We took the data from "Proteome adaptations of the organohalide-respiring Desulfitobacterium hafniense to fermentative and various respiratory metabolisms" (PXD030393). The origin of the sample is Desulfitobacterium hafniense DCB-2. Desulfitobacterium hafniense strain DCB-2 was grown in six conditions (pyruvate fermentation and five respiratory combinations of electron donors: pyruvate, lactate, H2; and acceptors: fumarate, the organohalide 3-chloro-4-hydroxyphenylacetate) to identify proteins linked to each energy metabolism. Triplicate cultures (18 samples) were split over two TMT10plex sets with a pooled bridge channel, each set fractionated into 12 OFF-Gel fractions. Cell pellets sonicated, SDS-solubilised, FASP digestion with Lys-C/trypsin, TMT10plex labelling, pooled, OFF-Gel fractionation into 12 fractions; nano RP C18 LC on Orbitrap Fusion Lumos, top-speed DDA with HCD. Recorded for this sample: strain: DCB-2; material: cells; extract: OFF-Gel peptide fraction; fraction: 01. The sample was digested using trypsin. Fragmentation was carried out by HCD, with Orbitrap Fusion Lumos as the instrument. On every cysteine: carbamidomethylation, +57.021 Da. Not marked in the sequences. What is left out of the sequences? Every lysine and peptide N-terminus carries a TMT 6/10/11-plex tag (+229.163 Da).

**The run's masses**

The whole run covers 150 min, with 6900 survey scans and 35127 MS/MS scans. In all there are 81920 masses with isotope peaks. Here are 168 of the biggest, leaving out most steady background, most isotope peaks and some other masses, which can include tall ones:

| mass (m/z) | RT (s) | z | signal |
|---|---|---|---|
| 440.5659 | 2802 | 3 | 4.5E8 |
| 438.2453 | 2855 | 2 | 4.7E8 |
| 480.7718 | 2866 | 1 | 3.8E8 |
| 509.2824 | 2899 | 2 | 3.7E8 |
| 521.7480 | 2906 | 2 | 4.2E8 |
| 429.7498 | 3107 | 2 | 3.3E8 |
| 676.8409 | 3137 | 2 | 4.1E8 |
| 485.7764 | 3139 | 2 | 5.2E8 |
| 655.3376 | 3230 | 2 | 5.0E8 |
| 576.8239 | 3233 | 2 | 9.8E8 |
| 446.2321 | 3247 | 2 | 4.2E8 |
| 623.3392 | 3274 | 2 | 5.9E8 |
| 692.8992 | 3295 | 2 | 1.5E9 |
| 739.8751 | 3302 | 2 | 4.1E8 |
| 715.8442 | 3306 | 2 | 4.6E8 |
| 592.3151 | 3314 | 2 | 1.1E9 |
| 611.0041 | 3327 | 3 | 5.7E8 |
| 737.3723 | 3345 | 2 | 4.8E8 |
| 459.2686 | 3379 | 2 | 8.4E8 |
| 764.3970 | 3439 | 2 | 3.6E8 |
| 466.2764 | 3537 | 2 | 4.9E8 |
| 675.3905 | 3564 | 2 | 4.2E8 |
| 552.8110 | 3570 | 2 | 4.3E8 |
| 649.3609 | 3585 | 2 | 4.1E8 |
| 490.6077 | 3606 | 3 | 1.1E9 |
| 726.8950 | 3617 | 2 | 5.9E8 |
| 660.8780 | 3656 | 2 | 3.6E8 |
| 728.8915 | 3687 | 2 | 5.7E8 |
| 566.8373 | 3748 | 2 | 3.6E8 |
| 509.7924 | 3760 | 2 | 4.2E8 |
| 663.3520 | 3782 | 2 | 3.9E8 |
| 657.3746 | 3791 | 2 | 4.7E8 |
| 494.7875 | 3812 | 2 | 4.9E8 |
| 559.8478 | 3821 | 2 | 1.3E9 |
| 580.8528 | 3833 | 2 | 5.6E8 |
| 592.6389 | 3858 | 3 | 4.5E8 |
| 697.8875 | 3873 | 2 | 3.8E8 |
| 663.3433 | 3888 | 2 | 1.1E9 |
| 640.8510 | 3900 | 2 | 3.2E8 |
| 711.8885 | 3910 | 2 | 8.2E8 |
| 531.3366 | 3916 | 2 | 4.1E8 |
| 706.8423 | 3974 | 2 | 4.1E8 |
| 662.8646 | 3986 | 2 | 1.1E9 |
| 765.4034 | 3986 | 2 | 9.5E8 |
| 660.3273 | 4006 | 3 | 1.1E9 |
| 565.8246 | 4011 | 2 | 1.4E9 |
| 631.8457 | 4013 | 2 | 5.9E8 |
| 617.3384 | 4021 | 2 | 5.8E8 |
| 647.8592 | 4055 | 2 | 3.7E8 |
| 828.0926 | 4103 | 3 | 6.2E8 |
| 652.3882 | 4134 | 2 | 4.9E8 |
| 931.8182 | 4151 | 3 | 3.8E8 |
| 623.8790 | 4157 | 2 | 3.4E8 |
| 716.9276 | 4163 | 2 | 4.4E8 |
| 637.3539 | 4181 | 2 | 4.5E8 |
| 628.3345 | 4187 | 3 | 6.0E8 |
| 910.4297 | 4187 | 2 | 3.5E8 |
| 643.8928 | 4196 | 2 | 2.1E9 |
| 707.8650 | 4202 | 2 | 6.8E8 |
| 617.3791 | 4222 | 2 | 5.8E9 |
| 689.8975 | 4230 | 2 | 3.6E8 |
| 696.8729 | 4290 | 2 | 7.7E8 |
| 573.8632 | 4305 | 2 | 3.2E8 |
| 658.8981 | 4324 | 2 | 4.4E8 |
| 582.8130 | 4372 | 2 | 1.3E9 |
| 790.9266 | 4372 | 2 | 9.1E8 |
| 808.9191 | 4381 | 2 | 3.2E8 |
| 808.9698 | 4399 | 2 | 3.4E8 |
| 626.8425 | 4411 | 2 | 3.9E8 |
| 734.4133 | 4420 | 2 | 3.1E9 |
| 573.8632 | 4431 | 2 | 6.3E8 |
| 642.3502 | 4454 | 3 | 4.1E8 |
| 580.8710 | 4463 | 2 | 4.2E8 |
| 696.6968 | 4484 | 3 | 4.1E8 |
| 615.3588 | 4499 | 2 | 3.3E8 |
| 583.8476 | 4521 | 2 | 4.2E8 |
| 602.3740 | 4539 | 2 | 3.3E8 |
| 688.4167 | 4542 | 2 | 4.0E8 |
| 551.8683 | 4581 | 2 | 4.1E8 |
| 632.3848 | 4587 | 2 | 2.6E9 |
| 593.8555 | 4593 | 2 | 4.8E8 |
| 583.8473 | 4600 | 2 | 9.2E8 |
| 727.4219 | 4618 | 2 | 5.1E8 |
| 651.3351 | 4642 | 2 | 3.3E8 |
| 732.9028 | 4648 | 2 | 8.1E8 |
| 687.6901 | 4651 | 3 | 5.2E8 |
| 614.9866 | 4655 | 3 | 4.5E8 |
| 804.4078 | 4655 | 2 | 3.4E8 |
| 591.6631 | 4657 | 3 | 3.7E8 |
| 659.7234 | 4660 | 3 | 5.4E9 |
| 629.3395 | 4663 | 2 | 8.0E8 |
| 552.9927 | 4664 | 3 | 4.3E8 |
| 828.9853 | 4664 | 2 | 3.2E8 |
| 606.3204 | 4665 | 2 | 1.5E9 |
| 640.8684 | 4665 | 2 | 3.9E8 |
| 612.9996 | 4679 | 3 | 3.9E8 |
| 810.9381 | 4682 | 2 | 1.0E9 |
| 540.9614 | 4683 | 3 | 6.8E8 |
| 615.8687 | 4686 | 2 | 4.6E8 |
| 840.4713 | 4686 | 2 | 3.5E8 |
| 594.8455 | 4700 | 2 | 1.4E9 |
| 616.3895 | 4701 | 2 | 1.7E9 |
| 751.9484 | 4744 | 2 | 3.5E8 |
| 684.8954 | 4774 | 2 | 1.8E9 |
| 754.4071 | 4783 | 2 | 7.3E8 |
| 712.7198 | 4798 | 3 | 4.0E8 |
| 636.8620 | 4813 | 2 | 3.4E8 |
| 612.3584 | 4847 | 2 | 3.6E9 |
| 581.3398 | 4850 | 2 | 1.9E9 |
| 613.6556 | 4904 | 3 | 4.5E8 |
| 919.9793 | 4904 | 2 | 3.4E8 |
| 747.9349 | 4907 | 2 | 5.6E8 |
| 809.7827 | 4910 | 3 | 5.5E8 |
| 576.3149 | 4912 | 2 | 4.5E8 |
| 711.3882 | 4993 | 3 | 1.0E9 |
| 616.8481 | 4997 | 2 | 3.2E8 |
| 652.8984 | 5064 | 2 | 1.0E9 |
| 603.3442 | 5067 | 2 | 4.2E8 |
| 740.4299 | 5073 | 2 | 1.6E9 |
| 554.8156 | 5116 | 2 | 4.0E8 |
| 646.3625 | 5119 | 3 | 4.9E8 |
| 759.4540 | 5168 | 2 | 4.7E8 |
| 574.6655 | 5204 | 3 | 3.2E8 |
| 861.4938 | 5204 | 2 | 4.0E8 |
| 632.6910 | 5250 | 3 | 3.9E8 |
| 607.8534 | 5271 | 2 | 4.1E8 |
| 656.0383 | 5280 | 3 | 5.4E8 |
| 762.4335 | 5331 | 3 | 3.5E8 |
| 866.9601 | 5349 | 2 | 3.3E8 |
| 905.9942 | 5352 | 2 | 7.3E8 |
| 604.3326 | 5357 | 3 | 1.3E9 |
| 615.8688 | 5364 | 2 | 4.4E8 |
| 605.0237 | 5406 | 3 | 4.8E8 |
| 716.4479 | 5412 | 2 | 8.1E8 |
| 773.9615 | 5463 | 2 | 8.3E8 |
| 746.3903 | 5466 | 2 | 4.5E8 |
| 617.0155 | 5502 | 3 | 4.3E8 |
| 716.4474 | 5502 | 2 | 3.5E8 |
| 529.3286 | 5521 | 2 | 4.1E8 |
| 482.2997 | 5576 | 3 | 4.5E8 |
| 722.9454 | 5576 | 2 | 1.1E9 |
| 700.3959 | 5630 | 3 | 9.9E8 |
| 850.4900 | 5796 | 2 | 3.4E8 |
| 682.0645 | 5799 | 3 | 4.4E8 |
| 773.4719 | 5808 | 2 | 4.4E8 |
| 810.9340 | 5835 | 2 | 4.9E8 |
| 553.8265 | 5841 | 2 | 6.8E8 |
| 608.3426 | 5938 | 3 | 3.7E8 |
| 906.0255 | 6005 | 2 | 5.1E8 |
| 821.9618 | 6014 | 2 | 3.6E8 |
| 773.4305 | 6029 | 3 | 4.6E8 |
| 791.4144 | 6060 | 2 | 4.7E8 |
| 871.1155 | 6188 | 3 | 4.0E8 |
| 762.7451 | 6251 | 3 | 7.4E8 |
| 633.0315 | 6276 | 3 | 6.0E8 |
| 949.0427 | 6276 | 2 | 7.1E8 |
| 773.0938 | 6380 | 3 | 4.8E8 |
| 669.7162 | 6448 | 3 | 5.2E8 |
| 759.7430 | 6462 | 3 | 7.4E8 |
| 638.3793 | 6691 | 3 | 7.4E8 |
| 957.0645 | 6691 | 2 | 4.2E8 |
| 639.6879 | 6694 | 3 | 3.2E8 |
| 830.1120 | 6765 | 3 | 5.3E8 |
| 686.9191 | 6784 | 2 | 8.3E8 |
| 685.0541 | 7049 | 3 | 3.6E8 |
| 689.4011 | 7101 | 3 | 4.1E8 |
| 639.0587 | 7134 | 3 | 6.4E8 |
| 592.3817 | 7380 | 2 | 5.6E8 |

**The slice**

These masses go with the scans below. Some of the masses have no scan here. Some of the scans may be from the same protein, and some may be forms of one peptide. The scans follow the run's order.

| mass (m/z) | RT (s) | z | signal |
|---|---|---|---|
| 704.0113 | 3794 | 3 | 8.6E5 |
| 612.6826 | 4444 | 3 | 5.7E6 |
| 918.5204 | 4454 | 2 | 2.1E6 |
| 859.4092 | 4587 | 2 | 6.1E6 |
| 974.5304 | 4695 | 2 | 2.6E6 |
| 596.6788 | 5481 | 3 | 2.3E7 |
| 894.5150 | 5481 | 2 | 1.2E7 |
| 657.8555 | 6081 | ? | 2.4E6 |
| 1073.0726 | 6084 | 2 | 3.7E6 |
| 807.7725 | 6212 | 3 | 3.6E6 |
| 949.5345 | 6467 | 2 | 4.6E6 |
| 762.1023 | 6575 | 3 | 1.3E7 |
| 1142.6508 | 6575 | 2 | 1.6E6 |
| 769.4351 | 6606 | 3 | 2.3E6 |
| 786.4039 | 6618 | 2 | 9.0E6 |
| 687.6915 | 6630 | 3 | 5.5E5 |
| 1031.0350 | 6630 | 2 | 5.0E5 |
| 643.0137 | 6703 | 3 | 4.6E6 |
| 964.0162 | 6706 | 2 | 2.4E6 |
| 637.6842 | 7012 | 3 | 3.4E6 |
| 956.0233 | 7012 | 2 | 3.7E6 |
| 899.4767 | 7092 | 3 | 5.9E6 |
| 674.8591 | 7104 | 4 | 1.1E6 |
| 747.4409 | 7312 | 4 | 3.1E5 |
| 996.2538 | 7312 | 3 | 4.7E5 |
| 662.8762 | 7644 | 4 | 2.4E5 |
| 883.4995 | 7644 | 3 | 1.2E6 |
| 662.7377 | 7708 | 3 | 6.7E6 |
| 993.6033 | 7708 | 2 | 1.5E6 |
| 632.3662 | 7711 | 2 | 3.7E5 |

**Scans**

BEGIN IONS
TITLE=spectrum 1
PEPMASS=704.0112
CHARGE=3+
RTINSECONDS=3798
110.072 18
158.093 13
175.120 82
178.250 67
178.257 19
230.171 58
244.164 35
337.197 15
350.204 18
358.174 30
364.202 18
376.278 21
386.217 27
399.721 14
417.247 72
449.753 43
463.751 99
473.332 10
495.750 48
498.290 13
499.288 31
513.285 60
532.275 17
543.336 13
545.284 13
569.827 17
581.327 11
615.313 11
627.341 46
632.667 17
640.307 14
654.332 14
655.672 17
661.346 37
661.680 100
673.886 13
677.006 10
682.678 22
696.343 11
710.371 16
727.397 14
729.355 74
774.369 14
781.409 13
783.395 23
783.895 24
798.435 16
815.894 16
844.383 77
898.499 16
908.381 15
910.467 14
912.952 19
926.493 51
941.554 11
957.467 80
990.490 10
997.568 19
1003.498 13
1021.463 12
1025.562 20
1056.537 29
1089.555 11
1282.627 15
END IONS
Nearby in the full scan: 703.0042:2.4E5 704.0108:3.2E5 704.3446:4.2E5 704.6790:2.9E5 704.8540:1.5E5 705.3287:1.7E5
Marked peaks: 158.093 y1-NH3, 175.120 y1, 230.171 tag ion, 417.247 y3, 495.750 b6^2, 498.290 b2-NH3, 532.275 y4, 545.284 b7^2, 615.313 y5-CH4SO, 682.678 parent-CH4SO^3, 727.397 b4-CH4SO, 729.355 y6-CH4SO, 774.369 b4-NH3, 798.435 b5-CH4SO, 844.383 y7-CH4SO, 908.381 y7, 926.493 b6-CH4SO, 957.467 y8-CH4SO, 990.490 b6, 1021.463 y8, 1025.562 b7-CH4SO, 1056.537 y9-CH4SO, 1089.555 b7
Interpretation: REM(+15.99)EAQVLDNM(+15.99)DLER (probable, 90%)
From: Elongation factor 4 (lepA, B8FUP2)

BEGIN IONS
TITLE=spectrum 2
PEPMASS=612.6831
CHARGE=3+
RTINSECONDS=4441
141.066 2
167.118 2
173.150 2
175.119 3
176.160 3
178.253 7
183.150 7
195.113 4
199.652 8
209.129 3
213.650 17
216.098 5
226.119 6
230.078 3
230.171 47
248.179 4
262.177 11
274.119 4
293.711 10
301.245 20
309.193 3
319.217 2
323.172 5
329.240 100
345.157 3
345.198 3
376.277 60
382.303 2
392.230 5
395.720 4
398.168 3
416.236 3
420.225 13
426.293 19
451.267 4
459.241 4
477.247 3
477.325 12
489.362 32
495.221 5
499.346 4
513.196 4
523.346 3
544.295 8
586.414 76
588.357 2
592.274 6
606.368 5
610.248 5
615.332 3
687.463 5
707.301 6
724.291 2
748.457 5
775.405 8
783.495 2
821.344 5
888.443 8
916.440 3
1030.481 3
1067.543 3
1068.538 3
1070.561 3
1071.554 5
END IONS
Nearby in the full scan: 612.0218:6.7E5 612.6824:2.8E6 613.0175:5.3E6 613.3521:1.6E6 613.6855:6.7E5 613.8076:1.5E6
Marked peaks: 167.118 PP-CO internal, 195.113 PP internal, 216.098 NT internal, 226.119 PQ internal, 230.078 DN internal, 230.171 tag ion, 293.711 y3^2, 301.245 a1, 323.172 PPQ internal, 329.240 b1, 376.277 y1, 398.168 PQGD internal, 420.225 PPPQ internal, 426.293 b2, 477.247 PPPQG internal, 489.362 y2, 495.221 PPQGD internal, 513.196 PQGDD internal, 523.346 b3, 586.414 y3, 592.274 PPPQGD internal, 610.248 PPQGDD internal, 687.463 y4, 748.457 b5, 783.495 y5-H2O, 1071.554 y8-NH3
Interpretation: VPPPQGDDNTPLK (confident, 99%)
From: Elongation factor 4 (lepA, B8FUP2)

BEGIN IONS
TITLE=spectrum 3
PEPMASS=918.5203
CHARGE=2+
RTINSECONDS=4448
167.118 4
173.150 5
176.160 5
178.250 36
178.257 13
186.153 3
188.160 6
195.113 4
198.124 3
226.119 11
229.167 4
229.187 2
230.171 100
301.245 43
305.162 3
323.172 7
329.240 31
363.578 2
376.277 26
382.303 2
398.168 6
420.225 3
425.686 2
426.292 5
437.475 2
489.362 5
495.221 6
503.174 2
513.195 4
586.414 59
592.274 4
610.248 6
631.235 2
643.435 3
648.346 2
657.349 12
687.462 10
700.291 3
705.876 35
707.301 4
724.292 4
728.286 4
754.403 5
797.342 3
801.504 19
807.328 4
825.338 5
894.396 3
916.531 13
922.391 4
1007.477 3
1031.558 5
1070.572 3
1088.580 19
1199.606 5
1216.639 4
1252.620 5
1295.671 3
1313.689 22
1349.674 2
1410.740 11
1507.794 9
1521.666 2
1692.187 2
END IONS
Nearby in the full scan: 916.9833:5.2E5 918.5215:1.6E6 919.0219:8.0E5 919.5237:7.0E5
The same neutral mass as scan 2, in a different charge state and at about the same time. Shared peaks include that scan's b1, b2, y1, y2, y3 and y4.
Marked peaks: 167.118 PP-CO internal, 195.113 PP internal, 198.124 PQ-CO internal, 226.119 PQ internal, 230.171 tag ion, 301.245 a1, 323.172 PPQ internal, 329.240 b1, 376.277 y1, 398.168 PQGD internal, 420.225 PPPQ internal, 426.292 b2, 489.362 y2, 495.221 PPQGD internal, 513.195 PQGDD internal, 586.414 y3, 592.274 PPPQGD internal, 610.248 PPQGDD internal, 648.346 y10-H2O^2, 657.349 y10^2, 687.462 y4, 705.876 y11^2, 754.403 y12^2, 801.504 y5, 916.531 y6, 1031.558 y7, 1070.572 y8-H2O, 1088.580 y8, 1199.606 y9-NH3, 1216.639 y9, 1295.671 y10-H2O, 1313.689 y10, 1410.740 y11, 1507.794 y12
Interpretation: VPPPQGDDNTPLK (confident, 99%)
From: Elongation factor 4 (lepA, B8FUP2)

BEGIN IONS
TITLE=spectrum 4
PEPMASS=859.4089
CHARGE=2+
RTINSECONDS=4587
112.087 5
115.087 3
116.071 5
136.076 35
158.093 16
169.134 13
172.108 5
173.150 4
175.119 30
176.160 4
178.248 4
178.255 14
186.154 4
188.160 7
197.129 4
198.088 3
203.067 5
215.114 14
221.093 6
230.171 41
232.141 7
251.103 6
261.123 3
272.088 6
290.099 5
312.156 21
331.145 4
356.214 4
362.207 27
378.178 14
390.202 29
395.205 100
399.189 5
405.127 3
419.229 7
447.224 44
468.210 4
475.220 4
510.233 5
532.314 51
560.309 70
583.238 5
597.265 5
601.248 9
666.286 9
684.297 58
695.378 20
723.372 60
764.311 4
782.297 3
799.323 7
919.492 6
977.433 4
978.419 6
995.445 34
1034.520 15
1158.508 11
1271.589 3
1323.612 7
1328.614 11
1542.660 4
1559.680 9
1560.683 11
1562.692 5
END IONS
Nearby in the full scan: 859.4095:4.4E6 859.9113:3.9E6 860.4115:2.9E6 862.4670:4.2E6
Marked peaks: 112.087 immonium R-NH3, 136.076 immonium Y, 158.093 y1-NH3, 169.134 PV-CO internal, 175.119 y1, 197.129 PV internal, 203.067 DS internal, 215.114 y2-NH3, 221.093 YG internal, 230.171 tag ion, 232.141 y2, 261.123 YP internal, 272.088 DSS-H2O internal, 290.099 DSS internal, 312.156 PVD internal, 362.207 a1, 378.178 y3-NH3, 390.202 b1, 395.205 y3, 399.189 PVDS internal, 405.127 DSSD internal, 419.229 a2, 447.224 b2, 475.220 YPVD internal, 510.233 y4, 532.314 a3, 560.309 b3, 597.265 y5, 601.248 PVDSSD internal, 666.286 y6-H2O, 684.297 y6, 695.378 a4, 723.372 b4, 782.297 y7-NH3, 799.323 y7, 919.492 b6, 977.433 y9-H2O, 978.419 y9-NH3, 995.445 y9, 1034.520 b7, 1158.508 y10, 1271.589 y11, 1323.612 b10, 1328.614 y12
Interpretation: CGLYPVDSSDYGR (confident, 99%)
From: Elongation factor 4 (lepA, B8FUP2)

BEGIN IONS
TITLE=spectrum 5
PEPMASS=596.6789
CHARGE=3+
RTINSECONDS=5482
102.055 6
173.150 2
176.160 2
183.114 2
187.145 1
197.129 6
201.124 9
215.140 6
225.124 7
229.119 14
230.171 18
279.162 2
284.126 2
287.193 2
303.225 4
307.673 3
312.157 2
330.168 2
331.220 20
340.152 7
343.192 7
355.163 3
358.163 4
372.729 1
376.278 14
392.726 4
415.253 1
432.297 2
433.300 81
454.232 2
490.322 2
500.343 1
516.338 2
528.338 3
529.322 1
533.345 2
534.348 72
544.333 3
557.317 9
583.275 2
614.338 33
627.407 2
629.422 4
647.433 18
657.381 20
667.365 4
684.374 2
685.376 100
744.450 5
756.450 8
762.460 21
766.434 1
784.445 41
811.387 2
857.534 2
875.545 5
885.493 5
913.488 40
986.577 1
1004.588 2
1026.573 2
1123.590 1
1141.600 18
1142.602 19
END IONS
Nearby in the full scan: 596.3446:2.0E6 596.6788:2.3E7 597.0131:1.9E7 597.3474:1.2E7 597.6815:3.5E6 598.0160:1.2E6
Marked peaks: 102.055 immonium E, 187.145 LT-CO internal, 197.129 LT-H2O internal, 201.124 VE-CO internal, 215.140 LT internal, 229.119 VE internal, 230.171 tag ion, 284.126 PEG internal, 303.225 a1, 312.157 DLT-H2O internal, 330.168 DLT internal, 331.220 b1, 340.152 ELD-H2O internal, 355.163 PEGA internal, 358.163 ELD internal, 372.729 y5-H2O^2, 376.278 y1, 433.300 y2, 454.232 PEGAV internal, 516.338 y3-H2O, 529.322 a3, 534.348 y3, 557.317 b3, 583.275 PEGAVE internal, 614.338 b4, 629.422 y4-H2O, 647.433 y4, 657.381 a5, 667.365 b5-H2O, 685.376 b5, 744.450 y5-H2O, 756.450 a6, 762.460 y5, 766.434 b6-H2O, 784.445 b6, 857.534 y6-H2O, 875.545 y6, 885.493 a7, 913.488 b7, 986.577 y7-H2O, 1004.588 y7, 1026.573 b8, 1123.590 b9-H2O, 1141.600 b9, 1142.602 b9 M+1
Interpretation: TPEGAVELDLTGK (confident, 99%)
From: YlxR domain-containing protein (Dhaf_3678, B8FR08)

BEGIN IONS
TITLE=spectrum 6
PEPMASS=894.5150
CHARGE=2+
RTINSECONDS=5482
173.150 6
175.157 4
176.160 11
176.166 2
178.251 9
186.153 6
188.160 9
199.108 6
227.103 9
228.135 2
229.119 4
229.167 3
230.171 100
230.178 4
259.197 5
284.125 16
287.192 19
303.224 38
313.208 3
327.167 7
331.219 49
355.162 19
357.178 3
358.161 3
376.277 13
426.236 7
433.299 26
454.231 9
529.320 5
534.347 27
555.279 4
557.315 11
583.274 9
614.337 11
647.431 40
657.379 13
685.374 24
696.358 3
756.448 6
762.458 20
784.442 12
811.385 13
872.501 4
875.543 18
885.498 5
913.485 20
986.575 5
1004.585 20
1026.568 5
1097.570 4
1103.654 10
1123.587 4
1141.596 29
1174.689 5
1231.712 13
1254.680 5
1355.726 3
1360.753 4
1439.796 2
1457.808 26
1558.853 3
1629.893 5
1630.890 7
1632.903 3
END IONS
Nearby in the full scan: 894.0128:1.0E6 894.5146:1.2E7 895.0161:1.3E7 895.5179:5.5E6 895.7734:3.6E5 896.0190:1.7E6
Same neutral mass as scan 5, in a different charge state and at about the same time. The peaks in common include scan 5's b9, y1, y2, y3, y4, y5, y6 and y7.
Marked peaks: 199.108 PE-CO internal, 227.103 PE internal, 228.135 GAV internal, 229.119 VE internal, 230.171 tag ion, 284.125 PEG internal, 303.224 a1, 331.219 b1, 355.162 PEGA internal, 357.178 EGAV internal, 358.161 ELD internal, 376.277 y1, 433.299 y2, 454.231 PEGAV internal, 529.320 a3, 534.347 y3, 557.315 b3, 583.274 PEGAVE internal, 614.337 b4, 647.431 y4, 657.379 a5, 685.374 b5, 756.448 a6, 762.458 y5, 784.442 b6, 875.543 y6, 913.485 b7, 986.575 y7-H2O, 1004.585 y7, 1026.568 b8, 1103.654 y8, 1123.587 b9-H2O, 1141.596 b9, 1174.689 y9, 1231.712 y10, 1254.680 b10, 1355.726 b11, 1360.753 y11, 1439.796 y12-H2O, 1457.808 y12
Interpretation: TPEGAVELDLTGK (confident, 99%)
From: YlxR domain-containing protein (Dhaf_3678, B8FR08)

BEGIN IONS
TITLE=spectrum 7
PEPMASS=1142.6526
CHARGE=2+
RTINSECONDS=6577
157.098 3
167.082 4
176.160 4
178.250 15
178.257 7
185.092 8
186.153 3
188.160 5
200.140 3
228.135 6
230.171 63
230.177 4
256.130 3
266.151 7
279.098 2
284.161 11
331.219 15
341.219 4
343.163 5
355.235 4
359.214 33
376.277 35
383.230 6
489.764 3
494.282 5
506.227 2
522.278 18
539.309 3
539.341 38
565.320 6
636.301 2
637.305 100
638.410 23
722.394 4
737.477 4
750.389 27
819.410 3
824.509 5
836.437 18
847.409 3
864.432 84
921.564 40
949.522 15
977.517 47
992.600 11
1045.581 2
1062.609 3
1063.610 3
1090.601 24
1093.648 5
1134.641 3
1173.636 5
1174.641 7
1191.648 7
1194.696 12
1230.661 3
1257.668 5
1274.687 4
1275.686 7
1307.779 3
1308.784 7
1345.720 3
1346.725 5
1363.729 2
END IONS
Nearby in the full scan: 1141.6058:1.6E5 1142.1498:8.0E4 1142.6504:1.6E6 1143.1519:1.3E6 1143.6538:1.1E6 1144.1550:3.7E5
Marked peaks: 157.098 PS-CO internal, 167.082 PS-H2O internal, 185.092 PS internal, 200.140 LN-CO internal, 228.135 LN internal, 230.171 tag ion, 256.130 APS internal, 266.151 PSV-H2O internal, 279.098 YD internal, 284.161 PSV internal, 331.219 a1, 341.219 LNL internal, 343.163 DLN internal, 359.214 b1, 376.277 y1, 383.230 PSVV internal, 494.282 a2, 506.227 YDLN internal, 522.278 b2, 539.341 y2, 637.305 b3, 638.410 y3, 722.394 a4, 737.477 y4, 750.389 b4, 824.509 y5, 836.437 a5, 847.409 b5-NH3, 864.432 b5, 921.564 y6, 949.522 a6, 977.517 b6, 992.600 y7, 1062.609 a7, 1063.610 a7 M+1, 1090.601 b7, 1093.648 y8, 1173.636 b8-H2O, 1174.641 b8-H2O M+1, 1191.648 b8, 1194.696 y9, 1274.687 b9-H2O, 1307.779 y10, 1345.720 b10-H2O, 1346.725 b10-H2O M+1, 1363.729 b10
Interpretation: EYDLNLITTAPSVVYK (confident, 99%)
From: Elongation factor 4 (lepA, B8FUP2)

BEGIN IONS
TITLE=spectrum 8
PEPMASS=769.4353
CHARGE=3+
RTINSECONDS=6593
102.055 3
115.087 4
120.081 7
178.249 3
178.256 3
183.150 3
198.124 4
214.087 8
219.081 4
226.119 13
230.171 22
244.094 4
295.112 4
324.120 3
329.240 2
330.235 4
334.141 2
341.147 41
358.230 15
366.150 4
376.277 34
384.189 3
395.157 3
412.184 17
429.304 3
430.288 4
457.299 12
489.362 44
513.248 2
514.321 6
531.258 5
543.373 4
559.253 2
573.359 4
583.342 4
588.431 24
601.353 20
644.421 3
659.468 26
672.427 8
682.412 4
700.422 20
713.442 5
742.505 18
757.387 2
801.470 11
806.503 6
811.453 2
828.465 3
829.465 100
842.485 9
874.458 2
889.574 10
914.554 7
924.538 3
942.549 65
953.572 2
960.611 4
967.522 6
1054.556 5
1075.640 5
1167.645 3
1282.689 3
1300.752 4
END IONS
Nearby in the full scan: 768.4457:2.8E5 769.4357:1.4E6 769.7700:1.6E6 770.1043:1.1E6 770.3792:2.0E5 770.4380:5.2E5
Marked peaks: 102.055 immonium E, 120.081 immonium F, 198.124 PQ-CO internal, 219.081 M(+15.99)A internal, 226.119 PQ internal, 230.171 tag ion, 244.094 QD internal, 295.112 FM(+15.99) internal, 330.235 y4^2, 334.141 DAF internal, 341.147 PQD internal, 358.230 b1, 366.150 AFM(+15.99) internal, 376.277 y1, 412.184 PQDA internal, 429.304 a2, 457.299 b2, 489.362 y2, 514.321 b3, 559.253 PQDAF internal, 573.359 a4, 583.342 b4-H2O, 588.431 y3, 601.353 b4, 659.468 y4, 672.427 a5, 682.412 b5-H2O, 700.422 b5, 742.505 y5-CH4SO, 801.470 a6, 806.503 y5, 811.453 b6-H2O, 829.465 b6, 889.574 y6-CH4SO, 914.554 a7, 924.538 b7-H2O, 942.549 b7, 953.572 y6, 960.611 y7-CH4SO, 1075.640 y8-CH4SO, 1282.689 b10, 1300.752 y10-CH4SO
Interpretation: QVGSVEIPQDAFM(+15.99)AVLK (confident, 99%)
From: Elongation factor 4 (lepA, B8FUP2)

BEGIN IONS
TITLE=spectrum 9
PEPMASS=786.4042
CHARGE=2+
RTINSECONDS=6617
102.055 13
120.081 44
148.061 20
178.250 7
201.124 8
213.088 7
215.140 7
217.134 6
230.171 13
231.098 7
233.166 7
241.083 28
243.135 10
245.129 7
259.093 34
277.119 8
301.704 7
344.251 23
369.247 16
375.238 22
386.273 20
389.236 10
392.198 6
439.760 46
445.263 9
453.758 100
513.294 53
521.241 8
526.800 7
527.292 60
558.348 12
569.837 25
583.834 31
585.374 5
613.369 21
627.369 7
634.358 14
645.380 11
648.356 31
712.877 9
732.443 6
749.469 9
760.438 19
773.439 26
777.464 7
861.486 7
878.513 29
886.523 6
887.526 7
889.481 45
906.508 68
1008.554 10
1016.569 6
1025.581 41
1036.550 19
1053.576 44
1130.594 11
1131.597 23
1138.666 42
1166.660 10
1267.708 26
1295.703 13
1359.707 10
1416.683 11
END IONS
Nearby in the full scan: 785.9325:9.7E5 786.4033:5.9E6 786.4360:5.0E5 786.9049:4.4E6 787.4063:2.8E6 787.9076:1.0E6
Marked peaks: 102.055 immonium E, 120.081 immonium F, 148.061 y1, 215.140 LE-CO internal, 217.134 PF-CO internal, 230.171 tag ion, 243.135 LE internal, 245.129 PF internal, 259.093 y2-H2O, 277.119 FE internal, 386.273 b1, 392.198 PFF internal, 453.758 b5^2, 521.241 PFFE internal, 527.292 b6^2, 583.834 b7^2, 613.369 b3-NH3, 648.356 b8^2, 712.877 b9^2, 749.469 a4, 760.438 b4-NH3, 777.464 b4, 878.513 a5, 889.481 b5-NH3, 906.508 b5, 1025.581 a6, 1036.550 b6-NH3, 1053.576 b6, 1138.666 a7, 1166.660 b7, 1267.708 a8, 1295.703 b8
Interpretation: RPFFEFLEEE (confident, 99%)
From: 4Fe-4S ferredoxin (Dhaf_0249, B8G0P8)

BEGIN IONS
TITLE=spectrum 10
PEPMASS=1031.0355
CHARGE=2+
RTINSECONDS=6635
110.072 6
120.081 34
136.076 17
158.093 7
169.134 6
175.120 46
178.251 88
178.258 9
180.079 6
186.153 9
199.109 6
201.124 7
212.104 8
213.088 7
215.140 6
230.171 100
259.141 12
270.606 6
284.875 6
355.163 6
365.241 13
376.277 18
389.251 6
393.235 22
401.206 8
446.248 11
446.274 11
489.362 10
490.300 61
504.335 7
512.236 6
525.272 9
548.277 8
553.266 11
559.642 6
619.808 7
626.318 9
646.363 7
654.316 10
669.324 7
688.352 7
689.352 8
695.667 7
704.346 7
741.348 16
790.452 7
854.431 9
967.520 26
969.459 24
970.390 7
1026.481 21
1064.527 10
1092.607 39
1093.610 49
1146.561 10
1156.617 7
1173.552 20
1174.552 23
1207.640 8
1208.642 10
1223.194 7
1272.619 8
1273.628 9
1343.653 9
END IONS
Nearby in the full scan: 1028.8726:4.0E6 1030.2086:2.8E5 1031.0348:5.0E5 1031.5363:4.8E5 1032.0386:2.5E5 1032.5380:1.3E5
Marked peaks: 120.081 immonium F, 136.076 immonium Y, 158.093 y1-NH3, 175.120 y1, 201.124 SL internal, 215.140 TL internal, 230.171 tag ion, 259.141 y2-NH3, 365.241 a1, 389.251 y3, 393.235 b1, 401.206 AIDT internal, 490.300 y4, 525.272 a2, 553.266 b2, 626.318 a3, 654.316 b3, 741.348 b4, 854.431 b5, 969.459 b6, 1026.481 b7, 1092.607 y10, 1093.610 y10 M+1, 1173.552 b8, 1174.552 b8 M+1, 1207.640 y11, 1208.642 y11 M+1, 1272.619 b9, 1273.628 b9 M+1, 1343.653 b10
Interpretation: YCTSLDGFVAIDTLTR (confident, 99%)
From: 4Fe-4S ferredoxin (Dhaf_0249, B8G0P8)

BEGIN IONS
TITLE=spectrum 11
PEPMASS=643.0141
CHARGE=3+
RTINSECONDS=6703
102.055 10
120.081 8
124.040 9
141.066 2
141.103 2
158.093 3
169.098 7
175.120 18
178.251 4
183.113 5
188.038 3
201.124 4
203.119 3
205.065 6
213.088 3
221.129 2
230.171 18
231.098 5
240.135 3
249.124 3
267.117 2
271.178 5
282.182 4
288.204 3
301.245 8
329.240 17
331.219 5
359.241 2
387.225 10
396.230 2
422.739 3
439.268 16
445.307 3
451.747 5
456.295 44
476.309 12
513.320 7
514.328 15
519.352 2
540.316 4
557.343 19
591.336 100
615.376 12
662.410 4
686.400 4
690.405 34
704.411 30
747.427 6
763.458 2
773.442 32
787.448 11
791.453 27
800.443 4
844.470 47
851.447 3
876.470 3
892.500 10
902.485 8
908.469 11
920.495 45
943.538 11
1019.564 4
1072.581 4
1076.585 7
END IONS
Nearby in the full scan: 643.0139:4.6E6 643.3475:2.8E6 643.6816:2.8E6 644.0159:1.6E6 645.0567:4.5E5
Marked peaks: 102.055 immonium E, 120.081 immonium F, 141.103 PA-CO internal, 158.093 y1-NH3, 169.098 PA internal, 175.120 y1, 183.113 VT-H2O internal, 201.124 VT internal, 205.065 GM(+15.99) internal, 213.088 TE-H2O internal, 221.129 FT-CO internal, 230.171 tag ion, 231.098 TE internal, 249.124 FT internal, 271.178 y2-NH3, 282.182 PAL internal, 288.204 y2, 301.245 a1, 329.240 b1, 359.241 y3, 439.268 y4-NH3, 456.295 y4, 476.309 b2, 540.316 y5-NH3, 557.343 y5, 591.336 b3, 662.410 a4, 686.400 y6-H2O, 690.405 b4, 704.411 y6, 763.458 a5, 773.442 b5-H2O, 787.448 y7-CH4SO, 791.453 b5, 844.470 y8-CH4SO, 851.447 y7, 892.500 a6, 902.485 b6-H2O, 908.469 y8, 920.495 b6, 943.538 y9-CH4SO, 1019.564 b7, 1072.581 y10-CH4SO, 1076.585 b8
Interpretation: VFDVTEVGM(+15.99)FTPALR (confident, 99%)
From: Elongation factor 4 (lepA, B8FUP2)

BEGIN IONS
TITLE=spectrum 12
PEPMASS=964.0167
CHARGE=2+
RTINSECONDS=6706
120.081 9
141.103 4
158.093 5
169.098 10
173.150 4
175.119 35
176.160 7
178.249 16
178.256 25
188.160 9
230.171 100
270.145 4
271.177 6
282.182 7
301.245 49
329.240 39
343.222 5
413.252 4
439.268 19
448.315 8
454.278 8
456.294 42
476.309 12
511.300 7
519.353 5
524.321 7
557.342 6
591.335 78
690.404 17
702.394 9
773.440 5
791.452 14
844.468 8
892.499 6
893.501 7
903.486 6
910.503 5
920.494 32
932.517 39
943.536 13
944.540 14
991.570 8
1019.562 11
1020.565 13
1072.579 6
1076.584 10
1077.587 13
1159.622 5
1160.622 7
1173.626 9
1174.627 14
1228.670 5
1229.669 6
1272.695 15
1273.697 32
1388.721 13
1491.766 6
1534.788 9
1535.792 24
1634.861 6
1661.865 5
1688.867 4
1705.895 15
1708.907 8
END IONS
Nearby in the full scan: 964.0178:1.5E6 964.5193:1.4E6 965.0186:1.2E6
The same neutral mass as scan 11, at another charge and at about the same time. Shared peaks include scan 11's b4, b5, b6, b7, b8, y1, y4 and y5.
Marked peaks: 120.081 immonium F, 141.103 PA-CO internal, 158.093 y1-NH3, 169.098 PA internal, 175.119 y1, 230.171 tag ion, 270.145 TPA internal, 271.177 y2-NH3, 282.182 PAL internal, 301.245 a1, 329.240 b1, 439.268 y4-NH3, 448.315 a2, 456.294 y4, 476.309 b2, 557.342 y5, 591.335 b3, 690.404 b4, 773.440 b5-H2O, 791.452 b5, 844.468 y8-CH4SO, 892.499 a6, 893.501 a6 M+1, 920.494 b6, 943.536 y9-CH4SO, 944.540 y9-CH4SO M+1, 991.570 a7, 1019.562 b7, 1020.565 b7 M+1, 1072.579 y10-CH4SO, 1076.584 b8, 1077.587 b8 M+1, 1159.622 b9-CH4SO, 1160.622 b9-CH4SO M+1, 1173.626 y11-CH4SO, 1272.695 y12-CH4SO, 1534.788 y14-CH4SO
Interpretation: VFDVTEVGM(+15.99)FTPALR (confident, 99%)
From: Elongation factor 4 (lepA, B8FUP2)

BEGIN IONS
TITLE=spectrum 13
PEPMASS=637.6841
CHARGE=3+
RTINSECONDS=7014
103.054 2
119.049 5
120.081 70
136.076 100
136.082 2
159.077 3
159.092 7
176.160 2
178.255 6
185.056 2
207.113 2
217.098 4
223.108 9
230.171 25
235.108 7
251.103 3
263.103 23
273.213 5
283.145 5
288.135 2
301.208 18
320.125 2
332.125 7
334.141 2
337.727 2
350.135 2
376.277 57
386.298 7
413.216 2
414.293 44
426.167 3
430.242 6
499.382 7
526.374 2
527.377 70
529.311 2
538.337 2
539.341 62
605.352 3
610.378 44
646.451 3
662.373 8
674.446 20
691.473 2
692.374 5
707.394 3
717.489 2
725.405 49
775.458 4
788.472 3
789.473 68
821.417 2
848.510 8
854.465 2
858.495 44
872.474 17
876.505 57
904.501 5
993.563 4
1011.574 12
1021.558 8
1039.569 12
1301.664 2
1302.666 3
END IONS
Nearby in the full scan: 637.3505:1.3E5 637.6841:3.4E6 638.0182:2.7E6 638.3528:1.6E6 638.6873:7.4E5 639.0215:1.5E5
Marked peaks: 120.081 immonium F, 136.076 immonium Y, 207.113 AY-CO internal, 223.108 SY-CO internal, 230.171 tag ion, 235.108 AY internal, 251.103 SY internal, 263.103 FD internal, 273.213 a1, 301.208 b1, 332.125 FDS-H2O internal, 334.141 FDA internal, 350.135 FDS internal, 376.277 y1, 386.298 a2, 414.293 b2, 426.167 YFD internal, 499.382 a3, 527.377 b3, 539.341 y2, 610.378 y3, 646.451 a4, 674.446 b4, 707.394 y4-H2O, 725.405 y4, 789.473 b5, 848.510 a6, 854.465 y5-H2O, 858.495 b6-H2O, 872.474 y5, 876.505 b6, 1011.574 a7, 1021.558 b7-H2O, 1039.569 b7, 1301.664 b9
Interpretation: ALIFDSYFDAYK (confident, 99%)
From: Elongation factor 4 (lepA, B8FUP2)

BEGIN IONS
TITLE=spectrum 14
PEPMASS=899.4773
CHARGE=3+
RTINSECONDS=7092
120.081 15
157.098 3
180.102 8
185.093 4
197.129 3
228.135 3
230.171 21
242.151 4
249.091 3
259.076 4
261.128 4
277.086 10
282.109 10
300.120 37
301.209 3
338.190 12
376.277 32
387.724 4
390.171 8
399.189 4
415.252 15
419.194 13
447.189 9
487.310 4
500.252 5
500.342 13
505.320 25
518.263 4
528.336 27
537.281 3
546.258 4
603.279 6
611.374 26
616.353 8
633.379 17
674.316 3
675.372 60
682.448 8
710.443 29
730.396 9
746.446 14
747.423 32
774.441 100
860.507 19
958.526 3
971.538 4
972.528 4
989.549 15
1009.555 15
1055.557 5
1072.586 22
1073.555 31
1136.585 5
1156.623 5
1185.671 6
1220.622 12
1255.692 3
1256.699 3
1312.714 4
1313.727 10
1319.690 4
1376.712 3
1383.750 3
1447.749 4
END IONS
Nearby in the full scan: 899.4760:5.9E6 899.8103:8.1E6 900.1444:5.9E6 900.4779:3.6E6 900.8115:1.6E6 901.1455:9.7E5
Marked peaks: 120.081 immonium F, 157.098 VG internal, 185.093 PS internal, 197.129 VP internal, 228.135 NI internal, 230.171 tag ion, 242.151 GAI internal, 249.091 M(+15.99)E-CO internal, 259.076 M(+15.99)E-H2O internal, 261.128 IM(+15.99) internal, 277.086 M(+15.99)E internal, 282.109 PSD-H2O internal, 300.120 PSD internal, 301.209 b1, 376.277 y1, 390.171 IM(+15.99)E internal, 399.189 VPSD internal, 415.252 b2, 419.194 DFVG internal, 447.189 PSDF internal, 487.310 y2-H2O, 500.342 a3, 505.320 y2, 528.336 b3, 546.258 PSDFV internal, 603.279 PSDFVG internal, 611.374 b4-CH4SO, 616.353 y3-NH3, 633.379 y3, 675.372 b4, 710.443 b5-CH4SO, 730.396 y4-NH3, 746.446 a5, 747.423 y4, 774.441 b5, 860.507 y5, 958.526 b7, 971.538 y6-H2O, 972.528 y6-NH3, 989.549 y6, 1009.555 b8-CH4SO, 1072.586 y7-CH4SO, 1073.555 b8, 1136.585 y7, 1156.623 b9-CH4SO, 1185.671 y8-CH4SO, 1220.622 b9, 1255.692 b10-CH4SO, 1256.699 b10-CH4SO M+1, 1312.714 b11-CH4SO, 1313.727 y10-CH4SO, 1319.690 b10, 1376.712 b11, 1383.750 b12-CH4SO, 1447.749 b12
Interpretation: ANIM(+15.99)VPSDFVGAIM(+15.99)ELNQEK (confident, 99%)
From: Elongation factor 4 (lepA, B8FUP2)

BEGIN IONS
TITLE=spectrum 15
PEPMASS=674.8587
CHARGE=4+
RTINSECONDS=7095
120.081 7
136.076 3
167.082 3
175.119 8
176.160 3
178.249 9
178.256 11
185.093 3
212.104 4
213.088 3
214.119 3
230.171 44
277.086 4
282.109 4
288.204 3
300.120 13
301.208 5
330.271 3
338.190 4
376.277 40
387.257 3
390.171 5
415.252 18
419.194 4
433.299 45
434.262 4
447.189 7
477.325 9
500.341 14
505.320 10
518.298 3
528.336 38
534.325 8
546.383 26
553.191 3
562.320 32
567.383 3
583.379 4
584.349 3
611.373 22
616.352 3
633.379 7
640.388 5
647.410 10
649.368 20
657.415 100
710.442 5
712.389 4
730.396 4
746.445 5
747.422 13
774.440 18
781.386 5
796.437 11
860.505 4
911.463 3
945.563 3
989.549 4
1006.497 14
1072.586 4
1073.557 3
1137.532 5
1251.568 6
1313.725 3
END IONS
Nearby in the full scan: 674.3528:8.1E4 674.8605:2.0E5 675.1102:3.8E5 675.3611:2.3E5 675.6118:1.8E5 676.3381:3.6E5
The same neutral mass as scan 14, in a different charge state and at about the same time. The peaks in common include that scan's b5, b8, y1, y2, y3, y4, y5 and y6.
Marked peaks: 120.081 immonium F, 230.171 tag ion, 282.109 PSD-H2O internal, 300.120 PSD internal, 301.208 b1, 376.277 y1, 387.257 a2, 390.171 IM(+15.99)E internal, 415.252 b2, 419.194 DFVG internal, 447.189 PSDF internal, 500.341 a3, 505.320 y2, 528.336 b3, 611.373 b4-CH4SO, 616.352 y3-NH3, 633.379 y3, 710.442 b5-CH4SO, 730.396 y4-NH3, 746.445 a5, 747.422 y4, 774.440 b5, 860.505 y5, 989.549 y6, 1072.586 y7-CH4SO, 1073.557 b8, 1313.725 y10-CH4SO
Interpretation: ANIM(+15.99)VPSDFVGAIM(+15.99)ELNQEK (confident, 99%)
From: Elongation factor 4 (lepA, B8FUP2)

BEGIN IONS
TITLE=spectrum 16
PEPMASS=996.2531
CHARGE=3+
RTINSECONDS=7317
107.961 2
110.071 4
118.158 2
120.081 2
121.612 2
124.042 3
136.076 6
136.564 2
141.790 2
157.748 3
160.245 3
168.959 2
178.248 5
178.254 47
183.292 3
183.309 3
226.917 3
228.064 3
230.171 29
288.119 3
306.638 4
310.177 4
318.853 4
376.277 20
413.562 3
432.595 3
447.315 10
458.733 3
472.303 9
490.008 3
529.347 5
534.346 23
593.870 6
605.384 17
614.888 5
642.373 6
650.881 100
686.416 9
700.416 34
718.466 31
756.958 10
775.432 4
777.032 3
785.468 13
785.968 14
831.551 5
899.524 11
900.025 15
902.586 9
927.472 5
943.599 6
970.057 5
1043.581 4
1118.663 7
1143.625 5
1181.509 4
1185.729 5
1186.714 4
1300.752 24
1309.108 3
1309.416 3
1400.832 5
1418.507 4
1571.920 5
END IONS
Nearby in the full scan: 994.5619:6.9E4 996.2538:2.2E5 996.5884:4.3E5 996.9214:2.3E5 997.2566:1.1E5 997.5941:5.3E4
Marked peaks: 230.171 tag ion, 288.119 ASE internal, 376.277 y1, 447.315 y2, 472.303 b4^2, 534.346 y3, 605.384 y4, 642.373 b7-NH3^2, 650.881 b7^2, 700.416 b8^2, 718.466 y5, 756.958 b9^2, 785.468 b10^2, 785.968 b10^2 M+1, 831.551 y6, 899.524 b12^2, 900.025 b12^2 M+1, 902.586 y7, 943.599 b4, 1118.663 y9, 1185.729 b6, 1300.752 b7
Interpretation: VKQEIEDVIGLDASEAILASAK (confident, 99%)
From: Elongation factor 4 (lepA, B8FUP2)

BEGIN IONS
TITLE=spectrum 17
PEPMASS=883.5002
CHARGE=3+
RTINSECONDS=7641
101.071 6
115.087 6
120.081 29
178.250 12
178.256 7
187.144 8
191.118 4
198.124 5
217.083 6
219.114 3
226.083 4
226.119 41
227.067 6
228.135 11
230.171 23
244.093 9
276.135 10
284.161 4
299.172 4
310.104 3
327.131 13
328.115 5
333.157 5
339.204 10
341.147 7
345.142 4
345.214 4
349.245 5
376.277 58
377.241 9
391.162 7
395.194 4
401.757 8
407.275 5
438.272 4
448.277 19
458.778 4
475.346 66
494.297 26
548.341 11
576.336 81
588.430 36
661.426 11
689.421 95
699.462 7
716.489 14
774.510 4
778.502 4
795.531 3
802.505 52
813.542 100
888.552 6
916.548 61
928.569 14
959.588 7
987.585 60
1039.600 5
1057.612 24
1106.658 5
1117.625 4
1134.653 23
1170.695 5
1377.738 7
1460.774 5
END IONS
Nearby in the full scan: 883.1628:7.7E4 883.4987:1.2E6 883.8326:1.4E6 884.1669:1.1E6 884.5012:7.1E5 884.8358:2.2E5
Marked peaks: 101.071 immonium Q, 120.081 immonium F, 191.118 AF-CO internal, 198.124 PQ-CO internal, 217.083 DT internal, 219.114 AF internal, 226.119 PQ internal, 228.135 LN internal, 230.171 tag ion, 244.093 QD internal, 276.135 FQ internal, 299.172 LNA internal, 327.131 QDT-H2O internal, 333.157 NAF internal, 339.204 PQI internal, 341.147 DPQ internal, 345.142 QDT internal, 349.245 a1, 376.277 y1, 377.241 b1, 391.162 FQD internal, 407.275 y5^2, 438.272 PQIV internal, 448.277 b2, 475.346 y2, 548.341 a3, 576.336 b3, 588.430 y3, 661.426 a4, 689.421 b4, 699.462 y4-NH3, 716.489 y4, 774.510 a5, 802.505 b5, 813.542 y5, 888.552 a6, 916.548 b6, 928.569 y6, 959.588 a7, 987.585 b7, 1039.600 y7-H2O, 1057.612 y7, 1106.658 a8, 1117.625 b8-NH3, 1134.653 b8, 1170.695 y8, 1377.738 b10, 1460.774 b11-H2O
Interpretation: FAQILNAFQDTIEDPQIVK (confident, 99%)
From: 4Fe-4S ferredoxin (Dhaf_0249, B8G0P8)

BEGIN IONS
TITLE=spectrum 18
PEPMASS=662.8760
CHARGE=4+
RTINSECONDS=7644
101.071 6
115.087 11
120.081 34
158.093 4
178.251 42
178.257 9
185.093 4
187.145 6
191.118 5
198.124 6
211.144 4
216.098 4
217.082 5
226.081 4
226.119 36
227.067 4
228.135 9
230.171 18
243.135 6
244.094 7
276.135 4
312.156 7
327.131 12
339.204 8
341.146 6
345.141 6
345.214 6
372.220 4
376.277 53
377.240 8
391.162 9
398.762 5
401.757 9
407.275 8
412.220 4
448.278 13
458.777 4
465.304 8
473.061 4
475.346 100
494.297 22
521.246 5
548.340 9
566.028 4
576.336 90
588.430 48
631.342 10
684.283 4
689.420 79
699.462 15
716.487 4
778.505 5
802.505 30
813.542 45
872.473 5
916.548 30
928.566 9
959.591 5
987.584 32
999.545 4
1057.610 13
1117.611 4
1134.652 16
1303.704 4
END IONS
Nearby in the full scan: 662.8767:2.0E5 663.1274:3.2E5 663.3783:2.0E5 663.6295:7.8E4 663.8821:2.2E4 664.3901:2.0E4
Same neutral mass as scan 17, in a different charge state and at about the same time. Shared peaks include scan 17's y1, y2, y3, y4, y5, y5^2, y6 and y7.
Marked peaks: 101.071 immonium Q, 120.081 immonium F, 198.124 PQ-CO internal, 216.098 QD-CO internal, 217.082 DT internal, 226.119 PQ internal, 228.135 LN internal, 230.171 tag ion, 243.135 IE internal, 244.094 QD internal, 276.135 FQ internal, 327.131 QDT-H2O internal, 339.204 PQI internal, 341.146 DPQ internal, 345.141 QDT internal, 376.277 y1, 377.240 b1, 391.162 FQD internal, 398.762 y5-NH3^2, 407.275 y5^2, 448.278 b2, 475.346 y2, 548.340 a3, 576.336 b3, 588.430 y3, 689.420 b4, 699.462 y4-NH3, 716.487 y4, 802.505 b5, 813.542 y5, 916.548 b6, 928.566 y6, 959.591 a7, 987.584 b7, 1057.610 y7, 1134.652 b8
Interpretation: FAQILNAFQDTIEDPQIVK (confident, 99%)
From: 4Fe-4S ferredoxin (Dhaf_0249, B8G0P8)

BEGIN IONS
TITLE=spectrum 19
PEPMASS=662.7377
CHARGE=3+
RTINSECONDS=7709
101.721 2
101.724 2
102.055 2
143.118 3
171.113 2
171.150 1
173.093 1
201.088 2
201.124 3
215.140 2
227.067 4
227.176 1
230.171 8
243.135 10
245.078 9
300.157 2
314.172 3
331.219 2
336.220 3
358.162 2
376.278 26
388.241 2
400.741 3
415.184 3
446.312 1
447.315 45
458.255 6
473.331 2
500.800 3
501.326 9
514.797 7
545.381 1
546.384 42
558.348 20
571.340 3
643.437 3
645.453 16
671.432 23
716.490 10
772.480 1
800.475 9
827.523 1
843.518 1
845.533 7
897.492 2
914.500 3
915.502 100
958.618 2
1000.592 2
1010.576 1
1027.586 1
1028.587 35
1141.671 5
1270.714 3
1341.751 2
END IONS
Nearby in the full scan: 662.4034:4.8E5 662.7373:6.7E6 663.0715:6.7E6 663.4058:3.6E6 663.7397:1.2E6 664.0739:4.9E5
Marked peaks: 102.055 immonium E, 143.118 GI-CO internal, 171.113 GI internal, 173.093 EA-CO internal, 201.088 EA internal, 215.140 IE-CO internal, 227.067 ED-H2O internal, 227.176 IL internal, 230.171 tag ion, 243.135 IE internal, 245.078 ED internal, 300.157 GIE internal, 314.172 LEA internal, 331.219 b1, 358.162 IED internal, 376.278 y1, 388.241 b2, 415.184 GIED internal, 447.315 y2, 473.331 a3, 501.326 b3, 546.384 y3, 558.348 b4, 643.437 a5, 645.453 y4, 671.432 b5, 716.490 y5, 772.480 a6, 800.475 b6, 827.523 y6-H2O, 845.533 y6, 897.492 b7-H2O, 915.502 b7, 958.618 y7, 1000.592 a8, 1010.576 b8-H2O, 1028.587 b8, 1141.671 b9, 1270.714 b10, 1341.751 b11
Interpretation: TGIGIEDILEAVVAK (confident, 99%)
From: Elongation factor 4 (lepA, B8FUP2)

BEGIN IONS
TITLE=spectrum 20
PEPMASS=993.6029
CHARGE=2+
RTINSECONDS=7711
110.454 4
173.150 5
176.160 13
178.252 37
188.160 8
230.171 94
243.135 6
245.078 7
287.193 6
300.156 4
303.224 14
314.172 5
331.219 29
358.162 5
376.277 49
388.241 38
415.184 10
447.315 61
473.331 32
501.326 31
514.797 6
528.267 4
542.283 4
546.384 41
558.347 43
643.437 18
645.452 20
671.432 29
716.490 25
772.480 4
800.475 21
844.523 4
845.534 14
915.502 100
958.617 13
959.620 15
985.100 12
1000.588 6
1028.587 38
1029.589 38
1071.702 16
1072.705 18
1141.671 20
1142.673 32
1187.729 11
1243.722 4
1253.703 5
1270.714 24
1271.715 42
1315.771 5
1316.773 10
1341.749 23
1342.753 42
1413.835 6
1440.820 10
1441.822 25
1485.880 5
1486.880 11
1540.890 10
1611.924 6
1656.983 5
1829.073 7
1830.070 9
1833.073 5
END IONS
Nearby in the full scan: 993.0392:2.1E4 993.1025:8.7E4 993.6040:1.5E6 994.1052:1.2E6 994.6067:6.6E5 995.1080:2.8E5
The same neutral mass as scan 19, in a different charge state and at about the same time. The peaks in common include scan 19's b11, y1, y2, y3, y4, y5, y6 and y7.
Marked peaks: 230.171 tag ion, 243.135 IE internal, 245.078 ED internal, 300.156 GIE internal, 303.224 a1, 314.172 LEA internal, 331.219 b1, 358.162 IED internal, 376.277 y1, 388.241 b2, 415.184 GIED internal, 447.315 y2, 473.331 a3, 501.326 b3, 546.384 y3, 558.347 b4, 643.437 a5, 645.452 y4, 671.432 b5, 716.490 y5, 772.480 a6, 800.475 b6, 845.534 y6, 915.502 b7, 958.617 y7, 959.620 y7 M+1, 1000.588 a8, 1028.587 b8, 1029.589 b8 M+1, 1071.702 y8, 1072.705 y8 M+1, 1141.671 b9, 1270.714 b10, 1315.771 y10, 1341.749 b11, 1440.820 b12, 1485.880 y12
Interpretation: TGIGIEDILEAVVAK (confident, 99%)
From: Elongation factor 4 (lepA, B8FUP2)

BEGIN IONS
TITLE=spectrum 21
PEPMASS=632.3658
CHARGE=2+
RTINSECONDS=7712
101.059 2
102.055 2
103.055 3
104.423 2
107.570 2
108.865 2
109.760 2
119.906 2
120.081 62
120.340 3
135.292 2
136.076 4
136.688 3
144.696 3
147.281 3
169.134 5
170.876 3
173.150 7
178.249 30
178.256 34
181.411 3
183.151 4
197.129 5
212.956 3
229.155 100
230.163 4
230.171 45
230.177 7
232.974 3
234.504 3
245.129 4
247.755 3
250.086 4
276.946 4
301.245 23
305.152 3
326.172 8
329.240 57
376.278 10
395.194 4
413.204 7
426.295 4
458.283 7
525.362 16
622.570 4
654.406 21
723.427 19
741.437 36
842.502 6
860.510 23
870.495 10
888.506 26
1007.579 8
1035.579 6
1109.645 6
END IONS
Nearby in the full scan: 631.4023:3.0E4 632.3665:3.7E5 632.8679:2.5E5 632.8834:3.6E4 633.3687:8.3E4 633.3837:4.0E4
Marked peaks: 102.055 immonium E, 120.081 immonium F, 169.134 PV-CO internal, 197.129 PV internal, 229.155 y2, 230.171 tag ion, 245.129 FP internal, 301.245 a1, 326.172 PVE internal, 329.240 b1, 413.204 PVES internal, 426.295 b2, 525.362 b3, 654.406 b4, 723.427 b5-H2O, 741.437 b5, 860.510 a6, 870.495 b6-H2O, 888.506 b6, 1007.579 a7, 1035.579 b7
Interpretation: VPVESFFPL (confident, 99%)
From: 4Fe-4S ferredoxin (Dhaf_0249, B8G0P8)

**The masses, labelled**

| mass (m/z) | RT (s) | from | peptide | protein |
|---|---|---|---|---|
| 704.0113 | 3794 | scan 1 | REM(+15.99)EAQVLDNM(+15.99)DLER | lepA |
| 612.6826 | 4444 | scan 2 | VPPPQGDDNTPLK | lepA |
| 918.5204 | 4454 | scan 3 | VPPPQGDDNTPLK | lepA |
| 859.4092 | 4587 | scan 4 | CGLYPVDSSDYGR | lepA |
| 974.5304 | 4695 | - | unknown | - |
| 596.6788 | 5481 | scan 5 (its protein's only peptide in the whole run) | TPEGAVELDLTGK | YlxR domain-containing protein (B8FR08) (rests on one peptide) |
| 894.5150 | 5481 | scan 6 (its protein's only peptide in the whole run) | TPEGAVELDLTGK | YlxR domain-containing protein (B8FR08) (rests on one peptide) |
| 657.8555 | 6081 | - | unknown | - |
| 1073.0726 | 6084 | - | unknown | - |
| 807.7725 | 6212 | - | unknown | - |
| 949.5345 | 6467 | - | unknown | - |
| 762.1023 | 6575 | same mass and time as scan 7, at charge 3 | EYDLNLITTAPSVVYK | lepA |
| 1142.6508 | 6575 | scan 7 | EYDLNLITTAPSVVYK | lepA |
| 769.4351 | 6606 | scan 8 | QVGSVEIPQDAFM(+15.99)AVLK | lepA |
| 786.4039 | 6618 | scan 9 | RPFFEFLEEE | 4Fe-4S ferredoxin (B8G0P8) |
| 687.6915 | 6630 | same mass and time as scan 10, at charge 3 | YCTSLDGFVAIDTLTR | 4Fe-4S ferredoxin (B8G0P8) |
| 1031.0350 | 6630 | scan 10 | YCTSLDGFVAIDTLTR | 4Fe-4S ferredoxin (B8G0P8) |
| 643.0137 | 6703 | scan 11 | VFDVTEVGM(+15.99)FTPALR | lepA |
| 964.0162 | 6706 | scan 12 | VFDVTEVGM(+15.99)FTPALR | lepA |
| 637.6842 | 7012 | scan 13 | ALIFDSYFDAYK | lepA |
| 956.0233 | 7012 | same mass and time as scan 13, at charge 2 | ALIFDSYFDAYK | lepA |
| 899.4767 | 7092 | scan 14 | ANIM(+15.99)VPSDFVGAIM(+15.99)ELNQEK | lepA |
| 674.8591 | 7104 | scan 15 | ANIM(+15.99)VPSDFVGAIM(+15.99)ELNQEK | lepA |
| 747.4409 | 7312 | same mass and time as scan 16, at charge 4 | VKQEIEDVIGLDASEAILASAK | lepA |
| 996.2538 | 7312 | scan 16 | VKQEIEDVIGLDASEAILASAK | lepA |
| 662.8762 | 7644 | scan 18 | FAQILNAFQDTIEDPQIVK | 4Fe-4S ferredoxin (B8G0P8) |
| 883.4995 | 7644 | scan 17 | FAQILNAFQDTIEDPQIVK | 4Fe-4S ferredoxin (B8G0P8) |
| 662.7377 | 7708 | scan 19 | TGIGIEDILEAVVAK | lepA |
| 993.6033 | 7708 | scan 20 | TGIGIEDILEAVVAK | lepA |
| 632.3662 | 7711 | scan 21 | VPVESFFPL | 4Fe-4S ferredoxin (B8G0P8) |

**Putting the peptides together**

- Scans 1, 2, 3, 4, 7, 8, 11, 12, 13, 14, 15, 16, 19 and 20: 10 peptides of Elongation factor 4 (lepA, B8FUP2). These scans cover residues 38-52, 147-208, 235-249, 301-313, 362-377, 410-429 and 582-598 of its 601 residues.
- Scans 9, 10, 17, 18 and 21: 4 peptides of 4Fe-4S ferredoxin (Dhaf_0249, B8G0P8). These scans cover residues 52-67, 366-374, 464-482 and 528-537 of its 537 residues.